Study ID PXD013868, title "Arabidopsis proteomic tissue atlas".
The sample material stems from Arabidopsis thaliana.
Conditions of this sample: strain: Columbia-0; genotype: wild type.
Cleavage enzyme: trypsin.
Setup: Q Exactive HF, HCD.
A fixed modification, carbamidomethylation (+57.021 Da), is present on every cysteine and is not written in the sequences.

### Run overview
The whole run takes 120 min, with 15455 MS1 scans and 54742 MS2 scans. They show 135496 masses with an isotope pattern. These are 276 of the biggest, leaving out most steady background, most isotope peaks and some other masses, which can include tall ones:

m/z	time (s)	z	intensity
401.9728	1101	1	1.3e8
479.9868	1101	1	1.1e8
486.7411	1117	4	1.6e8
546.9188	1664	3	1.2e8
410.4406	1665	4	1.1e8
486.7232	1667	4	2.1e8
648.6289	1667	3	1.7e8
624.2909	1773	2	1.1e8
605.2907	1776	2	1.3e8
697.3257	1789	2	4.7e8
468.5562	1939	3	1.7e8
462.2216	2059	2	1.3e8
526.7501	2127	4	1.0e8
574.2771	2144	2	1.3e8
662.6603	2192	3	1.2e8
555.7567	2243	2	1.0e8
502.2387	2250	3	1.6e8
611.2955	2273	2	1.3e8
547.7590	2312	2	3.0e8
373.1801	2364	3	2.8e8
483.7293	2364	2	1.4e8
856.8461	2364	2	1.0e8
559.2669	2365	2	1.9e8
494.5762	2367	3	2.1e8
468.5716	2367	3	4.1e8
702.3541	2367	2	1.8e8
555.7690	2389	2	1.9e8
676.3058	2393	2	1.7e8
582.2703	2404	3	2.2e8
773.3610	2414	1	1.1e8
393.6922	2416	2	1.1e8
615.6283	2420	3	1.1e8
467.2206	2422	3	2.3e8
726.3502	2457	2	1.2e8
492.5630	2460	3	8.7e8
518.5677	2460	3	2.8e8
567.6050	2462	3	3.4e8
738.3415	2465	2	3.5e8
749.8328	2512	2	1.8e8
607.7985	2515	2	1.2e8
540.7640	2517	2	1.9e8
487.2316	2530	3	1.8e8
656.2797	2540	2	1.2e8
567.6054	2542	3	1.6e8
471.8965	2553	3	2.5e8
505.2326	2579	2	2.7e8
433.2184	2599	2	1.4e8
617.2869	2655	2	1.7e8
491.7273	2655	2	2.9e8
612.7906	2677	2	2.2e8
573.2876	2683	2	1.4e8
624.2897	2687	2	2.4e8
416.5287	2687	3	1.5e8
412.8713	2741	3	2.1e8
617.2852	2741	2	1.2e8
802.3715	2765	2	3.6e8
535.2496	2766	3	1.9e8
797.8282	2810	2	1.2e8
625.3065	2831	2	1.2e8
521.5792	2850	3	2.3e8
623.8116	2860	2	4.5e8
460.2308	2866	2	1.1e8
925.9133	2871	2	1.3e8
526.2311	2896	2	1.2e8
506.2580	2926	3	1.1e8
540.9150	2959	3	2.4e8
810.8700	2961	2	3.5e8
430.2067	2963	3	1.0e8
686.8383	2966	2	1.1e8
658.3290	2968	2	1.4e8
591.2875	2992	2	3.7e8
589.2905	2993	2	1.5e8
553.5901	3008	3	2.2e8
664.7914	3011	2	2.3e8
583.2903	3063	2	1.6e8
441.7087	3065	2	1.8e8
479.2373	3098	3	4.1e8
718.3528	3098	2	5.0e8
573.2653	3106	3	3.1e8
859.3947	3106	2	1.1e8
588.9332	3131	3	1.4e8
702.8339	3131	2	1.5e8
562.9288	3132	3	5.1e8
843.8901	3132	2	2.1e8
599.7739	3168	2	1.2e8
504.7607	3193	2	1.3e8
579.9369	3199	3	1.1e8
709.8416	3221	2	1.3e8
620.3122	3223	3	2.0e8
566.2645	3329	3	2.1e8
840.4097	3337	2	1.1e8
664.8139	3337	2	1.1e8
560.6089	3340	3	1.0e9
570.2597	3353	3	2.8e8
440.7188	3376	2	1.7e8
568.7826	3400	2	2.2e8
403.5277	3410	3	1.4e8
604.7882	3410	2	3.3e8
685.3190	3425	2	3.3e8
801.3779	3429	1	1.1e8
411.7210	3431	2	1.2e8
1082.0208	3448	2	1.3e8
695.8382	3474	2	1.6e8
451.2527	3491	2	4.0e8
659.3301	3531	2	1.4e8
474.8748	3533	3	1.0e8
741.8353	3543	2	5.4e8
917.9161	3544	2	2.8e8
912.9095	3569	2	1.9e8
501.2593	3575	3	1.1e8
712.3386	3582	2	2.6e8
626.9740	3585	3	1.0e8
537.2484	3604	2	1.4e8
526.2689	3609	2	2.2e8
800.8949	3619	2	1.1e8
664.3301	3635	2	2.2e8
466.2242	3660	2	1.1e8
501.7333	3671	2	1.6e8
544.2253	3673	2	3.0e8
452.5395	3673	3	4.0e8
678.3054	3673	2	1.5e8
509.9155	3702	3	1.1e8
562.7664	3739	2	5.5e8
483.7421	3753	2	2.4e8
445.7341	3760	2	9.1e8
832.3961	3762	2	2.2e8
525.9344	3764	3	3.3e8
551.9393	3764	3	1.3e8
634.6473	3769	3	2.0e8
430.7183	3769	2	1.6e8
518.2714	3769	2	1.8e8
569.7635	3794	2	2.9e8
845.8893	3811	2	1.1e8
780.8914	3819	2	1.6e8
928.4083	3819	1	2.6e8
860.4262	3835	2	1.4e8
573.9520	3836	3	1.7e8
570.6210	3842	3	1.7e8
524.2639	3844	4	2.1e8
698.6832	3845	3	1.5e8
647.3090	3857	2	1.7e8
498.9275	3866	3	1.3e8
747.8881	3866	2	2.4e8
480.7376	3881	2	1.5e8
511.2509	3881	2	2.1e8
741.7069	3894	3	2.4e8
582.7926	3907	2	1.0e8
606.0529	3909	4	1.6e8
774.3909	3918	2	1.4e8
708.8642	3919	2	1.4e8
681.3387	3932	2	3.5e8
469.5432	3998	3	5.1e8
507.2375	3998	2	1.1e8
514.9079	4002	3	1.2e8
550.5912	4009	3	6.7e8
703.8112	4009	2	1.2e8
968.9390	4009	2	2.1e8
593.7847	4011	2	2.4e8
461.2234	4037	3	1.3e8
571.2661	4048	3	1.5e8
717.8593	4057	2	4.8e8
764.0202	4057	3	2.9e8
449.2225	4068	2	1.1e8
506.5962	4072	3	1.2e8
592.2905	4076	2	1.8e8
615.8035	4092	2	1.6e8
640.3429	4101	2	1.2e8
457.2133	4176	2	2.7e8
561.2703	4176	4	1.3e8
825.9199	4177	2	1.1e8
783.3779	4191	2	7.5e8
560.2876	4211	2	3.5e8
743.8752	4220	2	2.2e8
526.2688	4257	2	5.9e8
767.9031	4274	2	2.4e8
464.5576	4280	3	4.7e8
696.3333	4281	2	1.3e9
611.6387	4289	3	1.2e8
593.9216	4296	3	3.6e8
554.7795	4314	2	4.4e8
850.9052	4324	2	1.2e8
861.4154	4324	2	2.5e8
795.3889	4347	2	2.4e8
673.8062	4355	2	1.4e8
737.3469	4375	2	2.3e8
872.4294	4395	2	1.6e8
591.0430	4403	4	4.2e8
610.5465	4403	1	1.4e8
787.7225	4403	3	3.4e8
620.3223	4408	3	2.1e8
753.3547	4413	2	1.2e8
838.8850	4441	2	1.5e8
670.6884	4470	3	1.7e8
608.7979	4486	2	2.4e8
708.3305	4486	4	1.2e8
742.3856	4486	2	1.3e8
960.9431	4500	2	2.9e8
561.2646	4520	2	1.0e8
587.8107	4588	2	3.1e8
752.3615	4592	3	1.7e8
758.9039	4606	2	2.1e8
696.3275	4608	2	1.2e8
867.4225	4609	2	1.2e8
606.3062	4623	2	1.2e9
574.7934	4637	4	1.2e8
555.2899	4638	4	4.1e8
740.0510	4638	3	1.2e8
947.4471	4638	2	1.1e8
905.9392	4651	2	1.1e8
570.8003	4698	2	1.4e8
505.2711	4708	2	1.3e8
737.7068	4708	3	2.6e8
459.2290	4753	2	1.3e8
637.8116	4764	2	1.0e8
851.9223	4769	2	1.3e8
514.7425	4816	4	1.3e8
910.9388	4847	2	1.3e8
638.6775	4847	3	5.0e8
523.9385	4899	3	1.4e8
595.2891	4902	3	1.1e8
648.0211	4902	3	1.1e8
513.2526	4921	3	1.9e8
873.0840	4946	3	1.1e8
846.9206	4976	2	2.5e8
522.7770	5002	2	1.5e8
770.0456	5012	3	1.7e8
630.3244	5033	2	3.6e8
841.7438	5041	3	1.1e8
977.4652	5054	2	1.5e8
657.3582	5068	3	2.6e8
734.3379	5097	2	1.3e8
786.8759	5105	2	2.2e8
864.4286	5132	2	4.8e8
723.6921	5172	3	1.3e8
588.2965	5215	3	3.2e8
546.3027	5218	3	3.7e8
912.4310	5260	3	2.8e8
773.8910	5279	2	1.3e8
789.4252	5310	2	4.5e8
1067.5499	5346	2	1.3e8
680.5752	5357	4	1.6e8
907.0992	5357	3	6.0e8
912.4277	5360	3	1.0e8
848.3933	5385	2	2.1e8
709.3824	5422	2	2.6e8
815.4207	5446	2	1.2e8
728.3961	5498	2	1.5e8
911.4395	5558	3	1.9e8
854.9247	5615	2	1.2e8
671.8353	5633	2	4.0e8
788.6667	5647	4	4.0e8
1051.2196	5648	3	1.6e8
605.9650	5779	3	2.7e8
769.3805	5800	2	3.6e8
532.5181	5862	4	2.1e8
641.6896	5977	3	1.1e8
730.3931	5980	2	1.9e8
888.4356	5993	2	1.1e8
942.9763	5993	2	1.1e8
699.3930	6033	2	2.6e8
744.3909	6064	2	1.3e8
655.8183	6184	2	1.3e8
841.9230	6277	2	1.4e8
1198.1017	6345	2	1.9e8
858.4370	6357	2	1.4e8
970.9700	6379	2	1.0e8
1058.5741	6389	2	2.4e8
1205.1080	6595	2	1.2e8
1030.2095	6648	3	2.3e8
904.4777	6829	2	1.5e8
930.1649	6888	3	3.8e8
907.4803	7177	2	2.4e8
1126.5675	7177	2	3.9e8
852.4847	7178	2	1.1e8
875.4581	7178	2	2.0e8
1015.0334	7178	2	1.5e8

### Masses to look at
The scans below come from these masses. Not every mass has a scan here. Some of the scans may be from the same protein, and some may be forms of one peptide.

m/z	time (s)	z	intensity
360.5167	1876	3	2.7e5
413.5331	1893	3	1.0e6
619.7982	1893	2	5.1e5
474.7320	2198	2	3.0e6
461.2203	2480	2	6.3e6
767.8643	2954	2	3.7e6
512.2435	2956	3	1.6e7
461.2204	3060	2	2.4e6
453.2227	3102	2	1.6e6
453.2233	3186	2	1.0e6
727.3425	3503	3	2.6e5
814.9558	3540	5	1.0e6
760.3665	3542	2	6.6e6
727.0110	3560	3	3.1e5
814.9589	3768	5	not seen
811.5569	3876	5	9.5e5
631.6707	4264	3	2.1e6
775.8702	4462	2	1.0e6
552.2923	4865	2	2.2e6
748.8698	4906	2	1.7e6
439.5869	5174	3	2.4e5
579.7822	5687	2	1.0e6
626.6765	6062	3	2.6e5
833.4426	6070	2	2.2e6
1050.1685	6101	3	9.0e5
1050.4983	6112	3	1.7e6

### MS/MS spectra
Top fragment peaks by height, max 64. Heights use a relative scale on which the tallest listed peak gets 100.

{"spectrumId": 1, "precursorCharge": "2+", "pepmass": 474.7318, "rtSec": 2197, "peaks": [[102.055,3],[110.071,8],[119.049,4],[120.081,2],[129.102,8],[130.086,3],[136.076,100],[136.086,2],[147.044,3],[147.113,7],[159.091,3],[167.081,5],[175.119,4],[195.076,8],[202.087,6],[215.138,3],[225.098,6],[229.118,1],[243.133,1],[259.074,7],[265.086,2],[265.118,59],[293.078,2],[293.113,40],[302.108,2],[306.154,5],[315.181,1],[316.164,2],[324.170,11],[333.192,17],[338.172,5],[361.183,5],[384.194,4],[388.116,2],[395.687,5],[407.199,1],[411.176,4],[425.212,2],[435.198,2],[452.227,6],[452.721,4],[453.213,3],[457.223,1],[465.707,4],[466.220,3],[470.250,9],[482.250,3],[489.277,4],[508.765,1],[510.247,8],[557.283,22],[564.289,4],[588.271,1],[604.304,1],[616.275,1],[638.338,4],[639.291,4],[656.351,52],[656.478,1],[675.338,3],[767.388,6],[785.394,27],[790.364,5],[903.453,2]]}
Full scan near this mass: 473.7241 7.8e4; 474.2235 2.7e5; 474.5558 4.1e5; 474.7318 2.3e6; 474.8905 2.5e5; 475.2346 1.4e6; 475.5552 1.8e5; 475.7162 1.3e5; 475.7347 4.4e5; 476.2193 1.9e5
Marked peaks: 102.06 -> imm(E); 110.07 -> imm(H); 129.10 -> y1-H2O; 130.09 -> y1-NH3; 136.08 -> imm(Y); 147.11 -> y1; 159.09 -> imm(W); 225.10 -> internal SH; 229.12 -> internal EV; 265.12 -> a2; 293.11 -> b2; 315.18 -> y2-H2O; 316.16 -> y2-NH3; 333.19 -> y2; 384.19 -> y6-H2O^2+; 411.18 -> internal SHW; 466.22 -> precursor-NH3^2+; 470.25 -> y3; 510.25 -> internal VSHW; 557.28 -> y4; 616.28 -> b5; 638.34 -> y5-H2O; 656.35 -> y5; 767.39 -> y6-H2O; 785.39 -> y6
Proposed peptide: YEVSHWK (almost certain, 99%)
Probable second peptide in the scan: EM[Oxidation]EILDADKGER (3+, m/z 474.56): 175.12 -> y1; 361.18 -> y3; 489.28 -> y4; 604.30 -> y5; 675.34 -> y6; 790.36 -> y7; 903.45 -> y8

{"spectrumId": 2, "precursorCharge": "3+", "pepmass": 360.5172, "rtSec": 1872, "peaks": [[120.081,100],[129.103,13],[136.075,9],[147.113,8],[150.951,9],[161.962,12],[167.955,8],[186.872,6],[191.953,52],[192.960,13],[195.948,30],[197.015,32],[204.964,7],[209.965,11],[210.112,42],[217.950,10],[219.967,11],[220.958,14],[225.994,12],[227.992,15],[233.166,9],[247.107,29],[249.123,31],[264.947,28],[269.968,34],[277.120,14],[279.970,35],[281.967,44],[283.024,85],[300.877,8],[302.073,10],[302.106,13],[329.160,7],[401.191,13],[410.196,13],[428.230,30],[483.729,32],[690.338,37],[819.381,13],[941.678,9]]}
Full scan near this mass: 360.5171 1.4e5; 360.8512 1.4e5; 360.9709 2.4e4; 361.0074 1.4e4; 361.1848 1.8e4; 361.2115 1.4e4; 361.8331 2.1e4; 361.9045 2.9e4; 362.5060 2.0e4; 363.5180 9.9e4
Marked peaks: 120.08 -> imm(F); 129.10 -> y1-H2O; 147.11 -> y1; 233.17 -> a2; 401.19 -> y6-H2O^2+; 410.20 -> y6^2+; 483.73 -> y7^2+; 690.34 -> y5; 819.38 -> y6
Proposed peptide: LFEEEREK (more likely than not, 80%)

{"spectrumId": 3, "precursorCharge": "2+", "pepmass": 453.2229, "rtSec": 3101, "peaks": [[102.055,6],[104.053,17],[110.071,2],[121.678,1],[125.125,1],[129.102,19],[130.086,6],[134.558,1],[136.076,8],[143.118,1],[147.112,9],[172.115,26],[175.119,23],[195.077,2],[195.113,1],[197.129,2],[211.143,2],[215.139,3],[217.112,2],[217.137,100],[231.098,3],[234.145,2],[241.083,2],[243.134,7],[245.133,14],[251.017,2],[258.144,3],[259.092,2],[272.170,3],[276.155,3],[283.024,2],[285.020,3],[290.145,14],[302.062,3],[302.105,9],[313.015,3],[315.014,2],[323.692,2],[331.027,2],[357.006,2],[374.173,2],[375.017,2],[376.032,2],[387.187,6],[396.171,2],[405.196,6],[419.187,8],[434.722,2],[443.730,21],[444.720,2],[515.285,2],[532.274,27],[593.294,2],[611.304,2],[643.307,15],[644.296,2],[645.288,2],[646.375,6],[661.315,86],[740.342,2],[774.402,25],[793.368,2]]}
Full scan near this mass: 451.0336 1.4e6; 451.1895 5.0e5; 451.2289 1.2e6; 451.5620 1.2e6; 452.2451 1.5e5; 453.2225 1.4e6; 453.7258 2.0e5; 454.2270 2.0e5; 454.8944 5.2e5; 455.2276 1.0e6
Marked peaks: 102.06 -> imm(E); 104.05 -> imm(M); 175.12 -> y1; 215.14 -> internal IE-CO; 217.14 -> a2; 243.13 -> internal IE; 245.13 -> b2; 290.15 -> y2; 374.17 -> b3; 419.19 -> y3; 532.27 -> y4; 643.31 -> y5-H2O; 644.30 -> y5-NH3; 661.32 -> y5; 774.40 -> y6
Proposed peptide: MIELEDR (almost certain, 99%)

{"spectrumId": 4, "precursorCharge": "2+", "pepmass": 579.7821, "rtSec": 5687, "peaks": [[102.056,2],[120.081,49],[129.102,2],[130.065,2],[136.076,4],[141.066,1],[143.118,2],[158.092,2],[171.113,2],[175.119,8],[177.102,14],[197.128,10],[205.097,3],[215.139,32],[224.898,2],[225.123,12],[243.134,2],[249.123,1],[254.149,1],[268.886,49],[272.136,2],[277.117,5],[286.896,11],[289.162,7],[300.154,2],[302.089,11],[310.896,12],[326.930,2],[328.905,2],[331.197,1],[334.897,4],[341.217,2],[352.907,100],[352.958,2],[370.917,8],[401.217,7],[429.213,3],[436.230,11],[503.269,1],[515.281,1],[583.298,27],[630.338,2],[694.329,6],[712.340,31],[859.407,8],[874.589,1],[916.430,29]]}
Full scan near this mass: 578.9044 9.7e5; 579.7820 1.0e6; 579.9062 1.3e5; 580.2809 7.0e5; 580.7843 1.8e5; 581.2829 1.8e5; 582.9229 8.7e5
Marked peaks: 102.06 -> a1; 120.08 -> imm(F); 143.12 -> internal LG-CO; 158.09 -> y1-NH3; 171.11 -> internal LG; 175.12 -> y1; 177.10 -> internal GF-CO; 205.10 -> internal GF; 215.14 -> a2; 225.12 -> b2-H2O; 243.13 -> b2; 249.12 -> internal FE-CO; 272.14 -> y2-NH3; 277.12 -> internal FE; 289.16 -> y2; 300.15 -> b3; 429.21 -> b4-H2O; 436.23 -> y3; 583.30 -> y4; 694.33 -> y5-H2O; 712.34 -> y5; 859.41 -> y6; 916.43 -> y7
Proposed peptide: ELGFEFFNR (almost certain, 99%)

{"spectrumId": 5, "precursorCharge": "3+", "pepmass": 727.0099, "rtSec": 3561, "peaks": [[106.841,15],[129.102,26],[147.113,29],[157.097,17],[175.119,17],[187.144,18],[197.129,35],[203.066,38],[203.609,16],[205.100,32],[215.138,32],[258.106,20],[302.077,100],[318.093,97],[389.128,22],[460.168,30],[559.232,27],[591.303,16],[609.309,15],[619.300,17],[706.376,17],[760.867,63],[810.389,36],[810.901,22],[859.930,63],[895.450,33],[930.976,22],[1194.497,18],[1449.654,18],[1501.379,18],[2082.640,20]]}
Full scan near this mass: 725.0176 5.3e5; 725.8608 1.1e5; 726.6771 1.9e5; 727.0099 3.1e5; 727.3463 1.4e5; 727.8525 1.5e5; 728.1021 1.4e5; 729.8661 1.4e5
Marked peaks: 129.10 -> y1-H2O; 147.11 -> y1; 203.07 -> b2; 258.11 -> internal QE; 318.09 -> b3; 389.13 -> b4; 460.17 -> b5; 559.23 -> b6; 760.87 -> y14^2+; 810.39 -> y15^2+; 859.93 -> y16^2+; 895.45 -> y17^2+; 930.98 -> y18^2+; 1449.65 -> y13
Proposed peptide: SDDAAVVAQESIVDGDRSESK via the M+1 peak (highly likely, 90%)

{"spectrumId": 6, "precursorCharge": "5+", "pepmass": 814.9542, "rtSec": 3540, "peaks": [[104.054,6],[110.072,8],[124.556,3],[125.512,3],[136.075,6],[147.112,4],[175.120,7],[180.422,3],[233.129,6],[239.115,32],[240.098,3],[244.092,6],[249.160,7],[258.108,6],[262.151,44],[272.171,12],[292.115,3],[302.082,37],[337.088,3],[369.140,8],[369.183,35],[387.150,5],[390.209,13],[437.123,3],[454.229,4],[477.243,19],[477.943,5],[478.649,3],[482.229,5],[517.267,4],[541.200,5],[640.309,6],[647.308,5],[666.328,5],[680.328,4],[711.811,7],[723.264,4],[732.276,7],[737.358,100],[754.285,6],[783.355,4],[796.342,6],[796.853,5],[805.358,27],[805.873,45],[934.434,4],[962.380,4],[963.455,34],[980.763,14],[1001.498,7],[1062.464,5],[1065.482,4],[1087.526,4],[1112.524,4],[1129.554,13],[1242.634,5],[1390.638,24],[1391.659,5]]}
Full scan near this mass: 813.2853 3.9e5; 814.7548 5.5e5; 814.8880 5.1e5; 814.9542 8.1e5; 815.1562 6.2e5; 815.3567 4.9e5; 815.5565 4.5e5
Marked peaks: 104.05 -> imm(M); 110.07 -> imm(H); 136.08 -> imm(Y); 175.12 -> y1; 244.09 -> b2; 262.15 -> y2; 369.18 -> y6^2+; 390.21 -> y3; 477.24 -> y4; 640.31 -> y5; 737.36 -> y6; 1062.46 -> y29^3+
Proposed peptide: NEM[Oxidation]QGNHGVSYYPAHSLPVHQSYN[Deamidated]GNGMGGMPYSQSR via the M+2 peak (less likely, 25%) / NEM[Oxidation]QGNHGVSYYPAHSLPVHQSYNGN[Deamidated]GMGGMPYSQSR via the M+2 peak (less likely, 20%) / NEM[Oxidation]QGN[Deamidated]HGVSYYPAHSLPVHQSYNGNGMGGMPYSQSR via the M+2 peak (less likely, 5%)

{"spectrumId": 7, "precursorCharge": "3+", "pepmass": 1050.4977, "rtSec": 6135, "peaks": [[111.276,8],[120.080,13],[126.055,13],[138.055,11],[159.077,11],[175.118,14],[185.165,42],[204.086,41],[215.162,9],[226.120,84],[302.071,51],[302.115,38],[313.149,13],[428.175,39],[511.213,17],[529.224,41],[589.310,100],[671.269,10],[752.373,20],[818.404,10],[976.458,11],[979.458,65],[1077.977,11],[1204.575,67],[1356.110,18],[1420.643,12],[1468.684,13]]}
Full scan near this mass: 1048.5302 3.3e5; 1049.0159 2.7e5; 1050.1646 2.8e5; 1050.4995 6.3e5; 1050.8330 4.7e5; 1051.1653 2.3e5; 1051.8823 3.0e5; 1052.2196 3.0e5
Marked peaks: 175.12 -> y1; 185.17 -> a2; 313.15 -> internal PQS; 428.18 -> internal PQSD; 529.22 -> internal PQSDT; 589.31 -> y5; 752.37 -> y6; 976.46 -> y8; 1077.98 -> y18^2+; 1204.58 -> y21^2+; 1356.11 -> y24^2+; 1468.68 -> y26^2+
Proposed peptide: VLPQSDTPGVSILDMCSSWVSHYPPGYR via the M+1 peak (more likely than not, 80%) / VLPQ[Deamidated]SDTPGVSILDMCSSWVSHYPPGYR (less likely, 10%)
The extra dalton could be deamidation or an isotope peak.

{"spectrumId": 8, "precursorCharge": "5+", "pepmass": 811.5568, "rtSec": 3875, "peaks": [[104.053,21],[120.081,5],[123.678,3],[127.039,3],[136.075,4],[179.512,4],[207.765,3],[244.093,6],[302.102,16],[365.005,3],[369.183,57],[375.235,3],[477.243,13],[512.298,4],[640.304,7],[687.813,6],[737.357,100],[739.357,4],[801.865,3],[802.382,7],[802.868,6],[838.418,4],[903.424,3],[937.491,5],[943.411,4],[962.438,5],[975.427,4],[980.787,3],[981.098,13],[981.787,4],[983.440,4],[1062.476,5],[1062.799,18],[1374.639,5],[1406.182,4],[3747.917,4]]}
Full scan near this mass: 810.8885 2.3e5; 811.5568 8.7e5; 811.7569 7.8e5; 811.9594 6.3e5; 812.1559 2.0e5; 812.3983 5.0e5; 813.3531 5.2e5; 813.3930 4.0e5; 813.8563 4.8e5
Marked peaks: 104.05 -> imm(M); 136.08 -> imm(Y); 244.09 -> b2; 369.18 -> y6^2+; 477.24 -> y4; 640.30 -> y5; 737.36 -> y6; 943.41 -> b17^2+; 983.44 -> b18-NH3^2+
Proposed peptide: NEMQGNHGVSYYPAHSLPVHQSYN[Deamidated]GNGMGGMPYSQSR via the M+1 peak (less likely, 25%) / NEMQGNHGVSYYPAHSLPVHQSYNGN[Deamidated]GMGGMPYSQSR via the M+1 peak (less likely, 25%)

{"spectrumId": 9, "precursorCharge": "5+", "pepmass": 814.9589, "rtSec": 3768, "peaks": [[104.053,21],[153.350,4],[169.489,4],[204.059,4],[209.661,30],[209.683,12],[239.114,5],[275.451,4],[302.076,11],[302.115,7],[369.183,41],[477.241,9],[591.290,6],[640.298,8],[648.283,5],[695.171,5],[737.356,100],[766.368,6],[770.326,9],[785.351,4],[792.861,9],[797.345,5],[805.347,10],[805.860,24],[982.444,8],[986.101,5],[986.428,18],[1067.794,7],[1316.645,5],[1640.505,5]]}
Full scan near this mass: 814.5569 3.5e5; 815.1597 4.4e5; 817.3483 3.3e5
Marked peaks: 104.05 -> imm(M); 369.18 -> y6^2+; 477.24 -> y4; 640.30 -> y5; 737.36 -> y6; 982.44 -> y9
Proposed peptide: NEM[Oxidation]QGNHGVSYYPAHSLPVHQSYNGNGMGGMPYSQSR via the M+3 peak (less likely, 20%) / NEMQGNHGVSYYPAHSLPVHQSYNGNGM[Oxidation]GGMPYSQSR via the M+3 peak (less likely, 15%) / NEM[Oxidation]QGNHGVSYYPAHSLPVHQSYN[Deamidated]GNGMGGMPYSQSR via the M+2 peak (less likely, 10%) / NEM[Oxidation]QGNHGVSYYPAHSLPVHQSYNGN[Deamidated]GMGGMPYSQSR via the M+2 peak (less likely, 10%)

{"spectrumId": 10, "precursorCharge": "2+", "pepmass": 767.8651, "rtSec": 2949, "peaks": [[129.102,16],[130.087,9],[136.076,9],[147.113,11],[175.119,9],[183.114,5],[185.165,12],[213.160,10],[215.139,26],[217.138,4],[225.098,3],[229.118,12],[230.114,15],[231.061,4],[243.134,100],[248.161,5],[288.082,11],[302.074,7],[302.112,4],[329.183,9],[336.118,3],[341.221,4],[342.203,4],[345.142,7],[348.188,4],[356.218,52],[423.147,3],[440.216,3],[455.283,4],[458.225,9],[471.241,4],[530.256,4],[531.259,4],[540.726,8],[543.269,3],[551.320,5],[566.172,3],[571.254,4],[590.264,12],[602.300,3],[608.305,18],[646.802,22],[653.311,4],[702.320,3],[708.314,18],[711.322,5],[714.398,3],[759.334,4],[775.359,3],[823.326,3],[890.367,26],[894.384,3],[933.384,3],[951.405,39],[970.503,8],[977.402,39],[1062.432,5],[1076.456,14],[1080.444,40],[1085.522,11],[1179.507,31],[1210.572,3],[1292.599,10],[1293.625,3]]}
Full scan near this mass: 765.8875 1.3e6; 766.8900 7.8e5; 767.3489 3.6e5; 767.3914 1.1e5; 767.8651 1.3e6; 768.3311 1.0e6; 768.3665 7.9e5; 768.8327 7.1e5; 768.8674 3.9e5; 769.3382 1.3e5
Marked peaks: 129.10 -> y1-H2O; 130.09 -> y1-NH3; 136.08 -> imm(Y); 147.11 -> y1; 185.17 -> internal IV-CO; 213.16 -> internal IV; 215.14 -> a2; 229.12 -> internal VE; 243.13 -> b2; 248.16 -> y2; 342.20 -> internal EIV; 356.22 -> b3; 455.28 -> b4; 540.73 -> y9^2+; 571.25 -> y4; 590.26 -> y10^2+; 646.80 -> y11^2+; 702.32 -> y12-H2O^2+; 708.31 -> y5; 711.32 -> y12^2+; 894.38 -> y7; 933.38 -> y8-H2O; 951.41 -> y8; 1062.43 -> y9-H2O; 1080.44 -> y9; 1179.51 -> y10; 1292.60 -> y11
Proposed peptide: LEIVEGADHCYTK (almost certain, 99%)
Probable second peptide in the scan: DDGYDFSKPYSNK (2+, m/z 768.34): 231.06 -> b2; 288.08 -> b3; 348.19 -> y3; 566.17 -> b5; 608.31 -> y5; 970.50 -> y8; 1085.52 -> y9

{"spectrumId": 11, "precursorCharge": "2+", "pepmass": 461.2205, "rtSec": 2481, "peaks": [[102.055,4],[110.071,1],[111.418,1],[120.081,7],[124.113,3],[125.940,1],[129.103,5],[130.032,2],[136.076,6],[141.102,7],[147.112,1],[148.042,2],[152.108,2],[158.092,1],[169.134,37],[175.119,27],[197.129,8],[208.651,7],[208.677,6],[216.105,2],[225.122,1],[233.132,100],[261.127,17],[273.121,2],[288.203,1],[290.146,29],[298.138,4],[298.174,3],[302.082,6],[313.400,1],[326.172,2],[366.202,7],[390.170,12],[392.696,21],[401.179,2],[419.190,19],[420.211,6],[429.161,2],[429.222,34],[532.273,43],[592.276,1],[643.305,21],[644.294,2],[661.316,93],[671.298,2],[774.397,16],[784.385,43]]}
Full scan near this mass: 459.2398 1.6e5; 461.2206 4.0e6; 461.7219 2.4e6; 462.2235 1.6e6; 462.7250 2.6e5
Compared with scan 3, this peptide measures about 16.00 Da heavier. Recurring here: that scan's y1, y2, y3, y4, y5 and y6. Shifted by that mass: scan 3's b2 to 261.13, b3 to 390.17.
Marked peaks: 102.06 -> imm(E); 158.09 -> y1-NH3; 175.12 -> y1; 197.13 -> b2-CH4SO; 233.13 -> a2; 261.13 -> b2; 273.12 -> y2-NH3; 290.15 -> y2; 326.17 -> b3-CH4SO; 390.17 -> b3; 401.18 -> y3-H2O; 419.19 -> y3; 429.22 -> precursor-CH4SO^2+; 532.27 -> y4; 643.31 -> y5-H2O; 644.29 -> y5-NH3; 661.32 -> y5; 774.40 -> y6
Proposed peptide: M[Oxidation]IELEDR (almost certain, 99%)

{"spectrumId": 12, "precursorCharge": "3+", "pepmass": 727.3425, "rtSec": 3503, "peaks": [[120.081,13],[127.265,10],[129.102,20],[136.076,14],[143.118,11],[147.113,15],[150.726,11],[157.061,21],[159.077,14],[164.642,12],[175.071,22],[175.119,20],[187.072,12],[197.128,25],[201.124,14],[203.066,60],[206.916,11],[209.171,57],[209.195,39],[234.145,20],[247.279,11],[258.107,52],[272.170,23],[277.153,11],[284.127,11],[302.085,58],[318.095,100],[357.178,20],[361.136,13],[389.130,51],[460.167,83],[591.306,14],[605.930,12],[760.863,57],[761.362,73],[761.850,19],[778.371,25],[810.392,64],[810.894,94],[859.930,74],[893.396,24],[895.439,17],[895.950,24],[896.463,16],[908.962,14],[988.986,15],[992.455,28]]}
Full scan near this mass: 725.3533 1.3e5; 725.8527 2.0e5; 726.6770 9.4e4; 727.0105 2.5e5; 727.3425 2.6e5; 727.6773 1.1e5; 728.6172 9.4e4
Marked peaks: 129.10 -> y1-H2O; 147.11 -> y1; 159.08 -> internal DA-CO; 175.07 -> a2; 187.07 -> internal DA; 201.12 -> internal SI; 203.07 -> b2; 234.15 -> y2; 258.11 -> internal QE; 318.10 -> b3; 357.18 -> internal DAAV; 361.14 -> a4; 389.13 -> b4; 460.17 -> b5; 760.86 -> y14^2+; 761.36 -> y14^2+ 13C; 778.37 -> y7; 810.39 -> y15^2+; 810.89 -> y15^2+ 13C; 859.93 -> y16^2+; 893.40 -> y8; 992.46 -> y9
Proposed peptide: SDDAAVVAQESIVDGDRSESK via the M+2 peak (almost certain, 99%)

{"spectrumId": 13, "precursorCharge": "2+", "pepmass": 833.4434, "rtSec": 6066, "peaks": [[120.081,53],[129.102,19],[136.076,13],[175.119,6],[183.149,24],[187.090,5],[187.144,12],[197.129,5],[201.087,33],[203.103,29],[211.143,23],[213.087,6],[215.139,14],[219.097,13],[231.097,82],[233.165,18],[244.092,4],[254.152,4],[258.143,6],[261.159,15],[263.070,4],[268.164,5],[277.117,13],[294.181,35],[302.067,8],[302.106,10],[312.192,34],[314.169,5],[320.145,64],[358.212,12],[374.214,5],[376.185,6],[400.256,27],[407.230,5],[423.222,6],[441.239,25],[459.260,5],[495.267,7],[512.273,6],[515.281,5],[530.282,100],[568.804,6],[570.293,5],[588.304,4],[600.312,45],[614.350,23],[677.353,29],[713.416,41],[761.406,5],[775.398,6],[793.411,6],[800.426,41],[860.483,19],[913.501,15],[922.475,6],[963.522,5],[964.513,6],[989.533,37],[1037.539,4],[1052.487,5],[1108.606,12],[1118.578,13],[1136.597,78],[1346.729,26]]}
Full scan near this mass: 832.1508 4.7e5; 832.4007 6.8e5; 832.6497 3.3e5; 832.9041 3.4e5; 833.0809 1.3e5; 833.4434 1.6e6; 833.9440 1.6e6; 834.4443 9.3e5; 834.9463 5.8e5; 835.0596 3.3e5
Marked peaks: 120.08 -> imm(F); 183.15 -> internal PI-CO; 187.14 -> a2; 197.13 -> b2-H2O; 201.09 -> y2-H2O; 203.10 -> internal TE-CO; 211.14 -> internal PI; 213.09 -> internal TE-H2O; 215.14 -> b2; 219.10 -> y2; 231.10 -> internal TE; 254.15 -> b3-H2O; 277.12 -> internal FE; 294.18 -> internal PIT-H2O; 312.19 -> internal PIT; 314.17 -> internal DVV; 320.15 -> y3; 358.21 -> internal FPI; 376.19 -> internal VFE; 400.26 -> b4; 459.26 -> internal FPIT; 495.27 -> b9^2+; 512.27 -> y5-H2O; 515.28 -> b5; 530.28 -> y5; 568.80 -> b10^2+; 614.35 -> b6; 677.35 -> y6; 713.42 -> b7; 860.48 -> b8; 989.53 -> b9; 1108.61 -> a10; 1118.58 -> b10-H2O; 1136.60 -> b10; 1346.73 -> b12
Proposed peptide: LTGKDVVFEFPITEA (almost certain, 99%)

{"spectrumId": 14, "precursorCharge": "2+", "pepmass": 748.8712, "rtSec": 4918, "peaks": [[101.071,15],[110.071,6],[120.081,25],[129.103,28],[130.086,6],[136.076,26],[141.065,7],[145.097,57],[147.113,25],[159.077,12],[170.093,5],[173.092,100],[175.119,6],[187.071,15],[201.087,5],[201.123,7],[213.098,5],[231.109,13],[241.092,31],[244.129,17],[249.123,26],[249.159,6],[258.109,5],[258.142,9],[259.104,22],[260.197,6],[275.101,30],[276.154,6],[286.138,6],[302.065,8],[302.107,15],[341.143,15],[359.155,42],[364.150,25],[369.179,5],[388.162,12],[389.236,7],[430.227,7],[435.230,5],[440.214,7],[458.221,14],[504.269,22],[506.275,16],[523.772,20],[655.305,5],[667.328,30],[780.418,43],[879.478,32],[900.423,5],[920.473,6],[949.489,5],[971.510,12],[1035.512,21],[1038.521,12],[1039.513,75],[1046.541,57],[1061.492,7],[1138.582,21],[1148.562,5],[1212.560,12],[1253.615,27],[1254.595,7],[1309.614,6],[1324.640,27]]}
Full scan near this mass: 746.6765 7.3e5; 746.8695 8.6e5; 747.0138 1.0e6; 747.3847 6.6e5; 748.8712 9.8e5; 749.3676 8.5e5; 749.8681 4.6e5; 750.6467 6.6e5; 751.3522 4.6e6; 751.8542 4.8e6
Marked peaks: 129.10 -> y1-H2O; 130.09 -> y1-NH3; 136.08 -> imm(Y); 145.10 -> a2; 147.11 -> y1; 159.08 -> internal AD-CO; 173.09 -> b2; 187.07 -> internal AD; 244.13 -> b3; 258.11 -> internal AAD; 258.14 -> y2-H2O; 276.15 -> y2; 286.14 -> internal ADV; 341.14 -> b4-H2O; 359.16 -> b4; 389.24 -> y3; 430.23 -> a5; 440.21 -> b5-H2O; 458.22 -> b5; 504.27 -> y4; 667.33 -> y5; 780.42 -> y6; 879.48 -> y7; 1039.51 -> y8; 1138.58 -> y9; 1253.62 -> y10; 1324.64 -> y11
Proposed peptide: TAADVCVLYDIEK (about even, 50%) / TAADVCVLYDLEK (about even, 50%)
I/L variants: identical fragment masses.

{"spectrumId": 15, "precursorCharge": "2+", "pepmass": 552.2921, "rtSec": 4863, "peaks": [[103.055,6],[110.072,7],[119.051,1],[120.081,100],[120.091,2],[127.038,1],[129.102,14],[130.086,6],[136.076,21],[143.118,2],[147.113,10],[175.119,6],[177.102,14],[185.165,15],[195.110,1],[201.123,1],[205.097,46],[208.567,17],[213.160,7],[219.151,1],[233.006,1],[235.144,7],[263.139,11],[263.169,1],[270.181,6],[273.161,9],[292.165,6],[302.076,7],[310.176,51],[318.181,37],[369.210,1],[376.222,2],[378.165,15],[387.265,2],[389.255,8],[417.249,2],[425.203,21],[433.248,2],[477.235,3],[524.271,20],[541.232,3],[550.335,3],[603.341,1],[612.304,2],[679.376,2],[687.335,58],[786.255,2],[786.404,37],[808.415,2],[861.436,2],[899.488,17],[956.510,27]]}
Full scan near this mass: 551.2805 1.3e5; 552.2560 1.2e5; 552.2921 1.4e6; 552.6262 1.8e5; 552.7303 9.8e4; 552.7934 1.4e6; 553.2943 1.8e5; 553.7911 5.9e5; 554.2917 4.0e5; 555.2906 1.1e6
Marked peaks: 120.08 -> imm(F); 129.10 -> y1-H2O; 130.09 -> y1-NH3; 136.08 -> imm(Y); 147.11 -> y1; 177.10 -> a2; 185.17 -> internal LV-CO; 205.10 -> b2; 213.16 -> internal LV; 235.14 -> internal VY-CO; 263.14 -> internal VY; 270.18 -> internal GLV; 292.17 -> y2-H2O; 310.18 -> y2; 318.18 -> b3; 376.22 -> internal LVY; 378.17 -> internal YVD; 389.26 -> a4; 417.25 -> b4; 425.20 -> y3; 433.25 -> internal GLVY; 477.24 -> internal VYVD; 524.27 -> y4; 541.23 -> internal YVDY; 679.38 -> b6; 687.34 -> y5; 786.40 -> y6; 899.49 -> y7; 956.51 -> y8
Proposed peptide: FGLVYVDYK (more likely than not, 65%) / FGIVYVDYK (less likely, 35%)
I/L variants: identical fragment masses.

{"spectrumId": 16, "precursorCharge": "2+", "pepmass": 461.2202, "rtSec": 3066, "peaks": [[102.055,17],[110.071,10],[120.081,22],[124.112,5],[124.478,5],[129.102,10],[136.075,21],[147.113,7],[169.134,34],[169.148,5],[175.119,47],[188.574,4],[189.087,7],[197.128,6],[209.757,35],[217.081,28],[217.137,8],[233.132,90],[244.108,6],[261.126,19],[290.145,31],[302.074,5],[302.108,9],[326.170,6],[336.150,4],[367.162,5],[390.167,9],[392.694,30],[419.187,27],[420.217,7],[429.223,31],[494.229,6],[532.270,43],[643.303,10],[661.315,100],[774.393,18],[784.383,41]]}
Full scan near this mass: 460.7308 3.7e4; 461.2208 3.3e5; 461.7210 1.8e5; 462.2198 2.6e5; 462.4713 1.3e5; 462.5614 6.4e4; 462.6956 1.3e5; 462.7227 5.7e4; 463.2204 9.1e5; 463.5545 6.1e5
Same precursor as scan 11, but 10 min later. Shared peaks include scan 11's b2, b3, y1, y2, y3, y4, y5 and y6.
Marked peaks: 102.06 -> imm(E); 175.12 -> y1; 197.13 -> b2-CH4SO; 233.13 -> a2; 261.13 -> b2; 290.15 -> y2; 326.17 -> b3-CH4SO; 390.17 -> b3; 419.19 -> y3; 429.22 -> precursor-CH4SO^2+; 532.27 -> y4; 643.30 -> y5-H2O; 661.32 -> y5; 774.39 -> y6
Proposed peptide: M[Oxidation]IELEDR (almost certain, 99%)

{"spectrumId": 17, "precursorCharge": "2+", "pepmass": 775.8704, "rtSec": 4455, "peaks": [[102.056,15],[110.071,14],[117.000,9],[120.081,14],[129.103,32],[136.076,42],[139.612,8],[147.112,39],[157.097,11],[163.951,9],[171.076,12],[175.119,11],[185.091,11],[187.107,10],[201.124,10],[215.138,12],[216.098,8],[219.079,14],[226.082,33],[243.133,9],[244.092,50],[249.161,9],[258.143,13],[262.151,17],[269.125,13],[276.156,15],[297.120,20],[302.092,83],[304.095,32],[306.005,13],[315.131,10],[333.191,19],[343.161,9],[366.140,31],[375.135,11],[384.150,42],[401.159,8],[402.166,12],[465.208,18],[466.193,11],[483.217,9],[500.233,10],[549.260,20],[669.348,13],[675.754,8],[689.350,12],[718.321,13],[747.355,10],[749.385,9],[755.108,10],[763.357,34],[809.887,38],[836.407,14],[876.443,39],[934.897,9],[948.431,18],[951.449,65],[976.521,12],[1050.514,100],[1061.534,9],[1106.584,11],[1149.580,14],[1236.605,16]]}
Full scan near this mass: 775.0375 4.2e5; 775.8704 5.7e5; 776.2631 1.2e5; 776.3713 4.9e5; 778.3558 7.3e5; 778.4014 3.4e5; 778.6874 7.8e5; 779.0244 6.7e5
Marked peaks: 102.06 -> a1; 129.10 -> y1-H2O; 147.11 -> y1; 216.10 -> a2; 226.08 -> b2-H2O; 244.09 -> b2; 258.14 -> internal ASV; 297.12 -> b3-H2O; 315.13 -> b3; 333.19 -> y2; 384.15 -> b4-H2O; 402.17 -> b4; 483.22 -> b5-H2O; 549.26 -> y4; 749.39 -> y6; 836.41 -> y7; 951.45 -> y8; 1050.51 -> y9; 1149.58 -> y10; 1236.61 -> y11
Proposed peptide: ENASVVDSSLTDWK (almost certain, 99%)

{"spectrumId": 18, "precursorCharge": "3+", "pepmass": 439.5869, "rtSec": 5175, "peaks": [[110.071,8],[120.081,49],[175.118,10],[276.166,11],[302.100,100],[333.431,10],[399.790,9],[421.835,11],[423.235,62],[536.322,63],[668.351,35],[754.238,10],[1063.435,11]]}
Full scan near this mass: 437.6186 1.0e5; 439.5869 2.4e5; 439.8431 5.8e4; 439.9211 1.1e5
Marked peaks: 110.07 -> imm(H); 120.08 -> imm(F); 175.12 -> y1; 276.17 -> y2; 423.24 -> y3; 536.32 -> y4; 668.35 -> b6
Proposed peptide: FVHLNGILFTR (almost certain, 99%)

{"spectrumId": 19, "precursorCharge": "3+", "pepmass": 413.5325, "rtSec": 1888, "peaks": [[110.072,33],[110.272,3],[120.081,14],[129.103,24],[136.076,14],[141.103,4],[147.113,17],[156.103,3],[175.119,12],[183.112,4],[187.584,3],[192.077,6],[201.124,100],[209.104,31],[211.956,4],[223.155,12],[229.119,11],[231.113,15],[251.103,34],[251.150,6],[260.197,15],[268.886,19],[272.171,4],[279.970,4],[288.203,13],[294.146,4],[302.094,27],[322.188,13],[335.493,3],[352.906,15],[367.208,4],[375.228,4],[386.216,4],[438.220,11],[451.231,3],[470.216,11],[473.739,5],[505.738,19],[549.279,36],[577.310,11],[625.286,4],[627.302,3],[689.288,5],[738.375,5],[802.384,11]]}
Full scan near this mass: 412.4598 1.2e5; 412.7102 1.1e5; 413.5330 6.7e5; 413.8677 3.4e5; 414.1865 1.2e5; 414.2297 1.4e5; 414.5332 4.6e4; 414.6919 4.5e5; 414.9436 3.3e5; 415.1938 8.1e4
Marked peaks: 110.07 -> imm(H); 129.10 -> y1-H2O; 147.11 -> y1; 201.12 -> a2; 229.12 -> b2; 294.15 -> y2; 322.19 -> internal LAH; 367.21 -> y3-CH4SO; 438.22 -> y7-CH4SO^2+; 451.23 -> internal AHIE; 470.22 -> y7^2+; 473.74 -> y8-CH4SO^2+; 505.74 -> y8^2+; 689.29 -> y5; 738.38 -> y6-CH4SO; 802.38 -> y6
Proposed peptide: DLAHIEEHM[Oxidation]K (almost certain, 99%)

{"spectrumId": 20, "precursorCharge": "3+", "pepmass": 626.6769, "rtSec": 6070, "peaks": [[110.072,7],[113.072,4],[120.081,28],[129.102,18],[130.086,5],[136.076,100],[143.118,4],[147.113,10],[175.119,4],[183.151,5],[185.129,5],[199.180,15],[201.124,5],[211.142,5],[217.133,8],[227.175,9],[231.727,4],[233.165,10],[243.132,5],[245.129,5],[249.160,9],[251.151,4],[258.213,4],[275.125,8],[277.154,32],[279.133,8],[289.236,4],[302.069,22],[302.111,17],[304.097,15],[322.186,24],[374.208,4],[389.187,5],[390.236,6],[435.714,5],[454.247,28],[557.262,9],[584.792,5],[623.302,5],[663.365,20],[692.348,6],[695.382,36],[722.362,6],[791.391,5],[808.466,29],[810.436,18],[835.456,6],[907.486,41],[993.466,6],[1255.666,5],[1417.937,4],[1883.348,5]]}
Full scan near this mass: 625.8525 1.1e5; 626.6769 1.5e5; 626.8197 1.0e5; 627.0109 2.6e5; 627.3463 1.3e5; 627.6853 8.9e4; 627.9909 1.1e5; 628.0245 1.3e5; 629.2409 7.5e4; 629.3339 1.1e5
Marked peaks: 110.07 -> imm(H); 120.08 -> imm(F); 129.10 -> y1-H2O; 130.09 -> y1-NH3; 136.08 -> imm(Y); 147.11 -> y1; 211.14 -> internal IP; 217.13 -> internal PF-CO; 245.13 -> internal PF; 249.16 -> internal LY-CO; 251.15 -> internal HI; 277.15 -> internal LY; 322.19 -> b3; 374.21 -> internal PLY; 390.24 -> internal LYL; 454.25 -> y8^2+; 663.37 -> y6; 695.38 -> b6; 808.47 -> b7; 810.44 -> y7; 835.46 -> y14^2+; 907.49 -> y8
Proposed peptide: AHIPLYLYPFLNTTSK (almost certain, 99%)

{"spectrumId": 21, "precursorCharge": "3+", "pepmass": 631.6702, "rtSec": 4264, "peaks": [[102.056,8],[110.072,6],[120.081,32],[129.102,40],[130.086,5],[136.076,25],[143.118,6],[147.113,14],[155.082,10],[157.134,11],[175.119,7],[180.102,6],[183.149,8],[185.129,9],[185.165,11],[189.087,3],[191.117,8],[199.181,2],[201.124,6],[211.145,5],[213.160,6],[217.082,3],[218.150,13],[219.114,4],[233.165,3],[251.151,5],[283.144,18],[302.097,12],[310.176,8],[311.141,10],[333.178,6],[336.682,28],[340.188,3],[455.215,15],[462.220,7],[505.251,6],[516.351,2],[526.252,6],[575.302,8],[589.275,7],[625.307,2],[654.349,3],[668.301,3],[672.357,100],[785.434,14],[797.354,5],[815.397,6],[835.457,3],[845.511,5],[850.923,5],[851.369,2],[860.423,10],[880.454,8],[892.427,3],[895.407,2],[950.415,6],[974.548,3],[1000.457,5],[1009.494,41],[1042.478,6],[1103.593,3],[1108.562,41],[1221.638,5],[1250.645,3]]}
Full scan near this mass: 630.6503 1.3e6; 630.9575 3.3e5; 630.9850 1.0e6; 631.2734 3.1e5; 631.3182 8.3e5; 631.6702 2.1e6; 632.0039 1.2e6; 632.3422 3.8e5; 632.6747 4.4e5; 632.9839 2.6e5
Marked peaks: 102.06 -> imm(E); 110.07 -> imm(H); 129.10 -> y1-H2O; 130.09 -> y1-NH3; 147.11 -> y1; 183.15 -> internal IP-CO; 185.17 -> a2; 201.12 -> y2-NH3; 211.15 -> internal IP; 213.16 -> b2; 218.15 -> y2; 333.18 -> y3; 336.68 -> y6^2+; 340.19 -> internal PLE; 455.22 -> internal PLED; 462.22 -> y4; 505.25 -> b10^2+; 526.25 -> internal PLEDA; 575.30 -> y5; 654.35 -> y6-H2O; 672.36 -> y6; 785.43 -> y7; 880.45 -> b9; 1009.49 -> b10; 1108.56 -> b11; 1221.64 -> b12
Proposed peptide: VLTVHGSADEVIPLEDAK (almost certain, 99%)

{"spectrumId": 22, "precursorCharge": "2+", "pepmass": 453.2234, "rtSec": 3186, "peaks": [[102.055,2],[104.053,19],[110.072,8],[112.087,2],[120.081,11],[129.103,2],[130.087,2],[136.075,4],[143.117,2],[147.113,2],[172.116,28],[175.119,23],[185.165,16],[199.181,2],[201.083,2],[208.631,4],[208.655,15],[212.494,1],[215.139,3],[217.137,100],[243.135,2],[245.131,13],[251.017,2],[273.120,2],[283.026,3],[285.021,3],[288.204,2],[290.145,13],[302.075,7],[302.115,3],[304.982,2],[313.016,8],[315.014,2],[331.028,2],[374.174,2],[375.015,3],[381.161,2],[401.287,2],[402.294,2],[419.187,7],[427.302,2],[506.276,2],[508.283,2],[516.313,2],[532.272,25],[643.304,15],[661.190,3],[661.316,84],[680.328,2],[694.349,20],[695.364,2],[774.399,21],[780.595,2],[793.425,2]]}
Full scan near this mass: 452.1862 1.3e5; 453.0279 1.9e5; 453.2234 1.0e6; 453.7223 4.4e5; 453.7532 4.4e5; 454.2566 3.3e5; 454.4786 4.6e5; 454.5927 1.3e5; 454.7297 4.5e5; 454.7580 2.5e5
Same precursor as scan 3. The peaks in common include scan 3's b2, b3, y1, y2, y3, y4, y5 and y6.
Marked peaks: 102.06 -> imm(E); 104.05 -> imm(M); 112.09 -> imm(R-NH3); 175.12 -> y1; 215.14 -> internal IE-CO; 217.14 -> a2; 243.14 -> internal IE; 245.13 -> b2; 273.12 -> y2-NH3; 290.15 -> y2; 374.17 -> b3; 419.19 -> y3; 532.27 -> y4; 643.30 -> y5-H2O; 661.32 -> y5; 774.40 -> y6
Proposed peptide: MIELEDR (almost certain, 99%)

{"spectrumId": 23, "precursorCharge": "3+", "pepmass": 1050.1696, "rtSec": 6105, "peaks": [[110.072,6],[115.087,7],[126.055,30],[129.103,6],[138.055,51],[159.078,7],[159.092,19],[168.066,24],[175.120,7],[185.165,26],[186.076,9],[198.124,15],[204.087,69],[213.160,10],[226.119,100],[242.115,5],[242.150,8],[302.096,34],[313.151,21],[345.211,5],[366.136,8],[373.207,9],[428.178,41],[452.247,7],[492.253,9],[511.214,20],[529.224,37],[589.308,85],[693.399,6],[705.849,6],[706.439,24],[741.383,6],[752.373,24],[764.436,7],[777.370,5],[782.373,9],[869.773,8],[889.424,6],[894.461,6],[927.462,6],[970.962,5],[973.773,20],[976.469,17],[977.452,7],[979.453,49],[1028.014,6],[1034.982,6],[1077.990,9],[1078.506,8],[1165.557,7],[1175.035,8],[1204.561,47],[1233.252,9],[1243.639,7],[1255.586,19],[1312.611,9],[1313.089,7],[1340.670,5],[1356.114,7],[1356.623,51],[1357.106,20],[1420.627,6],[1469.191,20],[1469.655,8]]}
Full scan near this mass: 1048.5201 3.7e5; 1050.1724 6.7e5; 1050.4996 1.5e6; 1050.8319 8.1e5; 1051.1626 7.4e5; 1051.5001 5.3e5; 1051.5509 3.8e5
Marked peaks: 110.07 -> imm(H); 159.09 -> imm(W); 175.12 -> y1; 185.17 -> a2; 213.16 -> b2; 313.15 -> internal PQS; 428.18 -> internal PQSD; 492.25 -> y4; 529.22 -> internal PQSDT; 589.31 -> y5; 741.38 -> b7; 752.37 -> y6; 889.42 -> y7; 976.47 -> y8; 979.45 -> y26^3+; 1077.99 -> y18^2+; 1204.56 -> y21^2+; 1312.61 -> y23^2+; 1356.11 -> y24^2+
Proposed peptide: VLPQSDTPGVSILDMCSSWVSHYPPGYR (highly likely, 90%)

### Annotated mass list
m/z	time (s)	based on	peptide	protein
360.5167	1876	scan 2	LFEEEREK (uncertain)	-
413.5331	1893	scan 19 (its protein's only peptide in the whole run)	DLAHIEEHM[Oxidation]K	GDCST (rests on one peptide)
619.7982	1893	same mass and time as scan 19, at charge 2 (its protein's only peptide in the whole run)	DLAHIEEHM[Oxidation]K	GDCST (rests on one peptide)
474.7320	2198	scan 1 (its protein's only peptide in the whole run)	YEVSHWK	OFUT35 (rests on one peptide)
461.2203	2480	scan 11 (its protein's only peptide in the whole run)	M[Oxidation]IELEDR	hypothetical protein (A0A7G2DRC6) (rests on one peptide)
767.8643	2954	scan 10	LEIVEGADHCYTK	Alpha/beta-Hydrolases superfamily protein (F4I353)
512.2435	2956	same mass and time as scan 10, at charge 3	LEIVEGADHCYTK	Alpha/beta-Hydrolases superfamily protein (F4I353)
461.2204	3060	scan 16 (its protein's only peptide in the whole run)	M[Oxidation]IELEDR	hypothetical protein (A0A7G2DRC6) (rests on one peptide)
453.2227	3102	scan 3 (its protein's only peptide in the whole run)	MIELEDR	hypothetical protein (A0A7G2DRC6) (rests on one peptide)
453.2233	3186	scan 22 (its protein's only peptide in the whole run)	MIELEDR	hypothetical protein (A0A7G2DRC6) (rests on one peptide)
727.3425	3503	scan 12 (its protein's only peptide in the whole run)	SDDAAVVAQESIVDGDRSESK via the M+2 peak	GC1 (rests on one peptide)
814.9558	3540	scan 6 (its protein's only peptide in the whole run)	NEM[Oxidation]QGNHGVSYYPAHSLPVHQSYN[Deamidated]GNGMGGMPYSQSR via the M+2 peak (only a guess)	SMG7, if the peptide is right (rests on one peptide)
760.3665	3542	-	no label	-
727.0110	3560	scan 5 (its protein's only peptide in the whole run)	SDDAAVVAQESIVDGDRSESK via the M+1 peak	GC1 (rests on one peptide)
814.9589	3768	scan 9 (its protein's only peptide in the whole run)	NEM[Oxidation]QGNHGVSYYPAHSLPVHQSYNGNGMGGMPYSQSR via the M+3 peak (only a guess)	SMG7, if the peptide is right (rests on one peptide)
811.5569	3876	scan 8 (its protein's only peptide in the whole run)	NEMQGNHGVSYYPAHSLPVHQSYN[Deamidated]GNGMGGMPYSQSR via the M+1 peak (only a guess)	SMG7, if the peptide is right (rests on one peptide)
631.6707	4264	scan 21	VLTVHGSADEVIPLEDAK	Alpha/beta-Hydrolases superfamily protein (F4I353)
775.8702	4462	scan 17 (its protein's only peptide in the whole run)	ENASVVDSSLTDWK	YTH domain-containing family protein (A0A178UXH7) (rests on one peptide)
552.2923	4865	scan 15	FGLVYVDYK (I or L uncertain)	BGLU42 (or a close relative)
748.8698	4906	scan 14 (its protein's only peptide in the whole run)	TAADVCVLYDIEK (I or L uncertain)	PIS1 (or a close relative) (rests on one peptide)
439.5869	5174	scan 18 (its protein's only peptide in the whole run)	FVHLNGILFTR	SMG7 (rests on one peptide)
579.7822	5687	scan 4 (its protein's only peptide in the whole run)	ELGFEFFNR	ALA9 (rests on one peptide)
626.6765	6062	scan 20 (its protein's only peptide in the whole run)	AHIPLYLYPFLNTTSK	Cell differentiation protein RCD1 homolog (A0A384KHS9) (rests on one peptide)
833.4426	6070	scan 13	LTGKDVVFEFPITEA	RPS7A
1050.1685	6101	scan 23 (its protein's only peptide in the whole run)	VLPQSDTPGVSILDMCSSWVSHYPPGYR	Methyltransferase type 11 domain-containing protein (A0A178UTX2) (rests on one peptide)
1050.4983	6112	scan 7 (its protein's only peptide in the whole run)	VLPQSDTPGVSILDMCSSWVSHYPPGYR via the M+1 peak (uncertain)	Methyltransferase type 11 domain-containing protein (A0A178UTX2) (rests on one peptide)

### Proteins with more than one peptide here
- Scans 10 and 21: 2 peptides of Alpha/beta-Hydrolases superfamily protein (At1g29840, F4I353). These scans cover residues 251-268 and 279-291 of its 312 residues.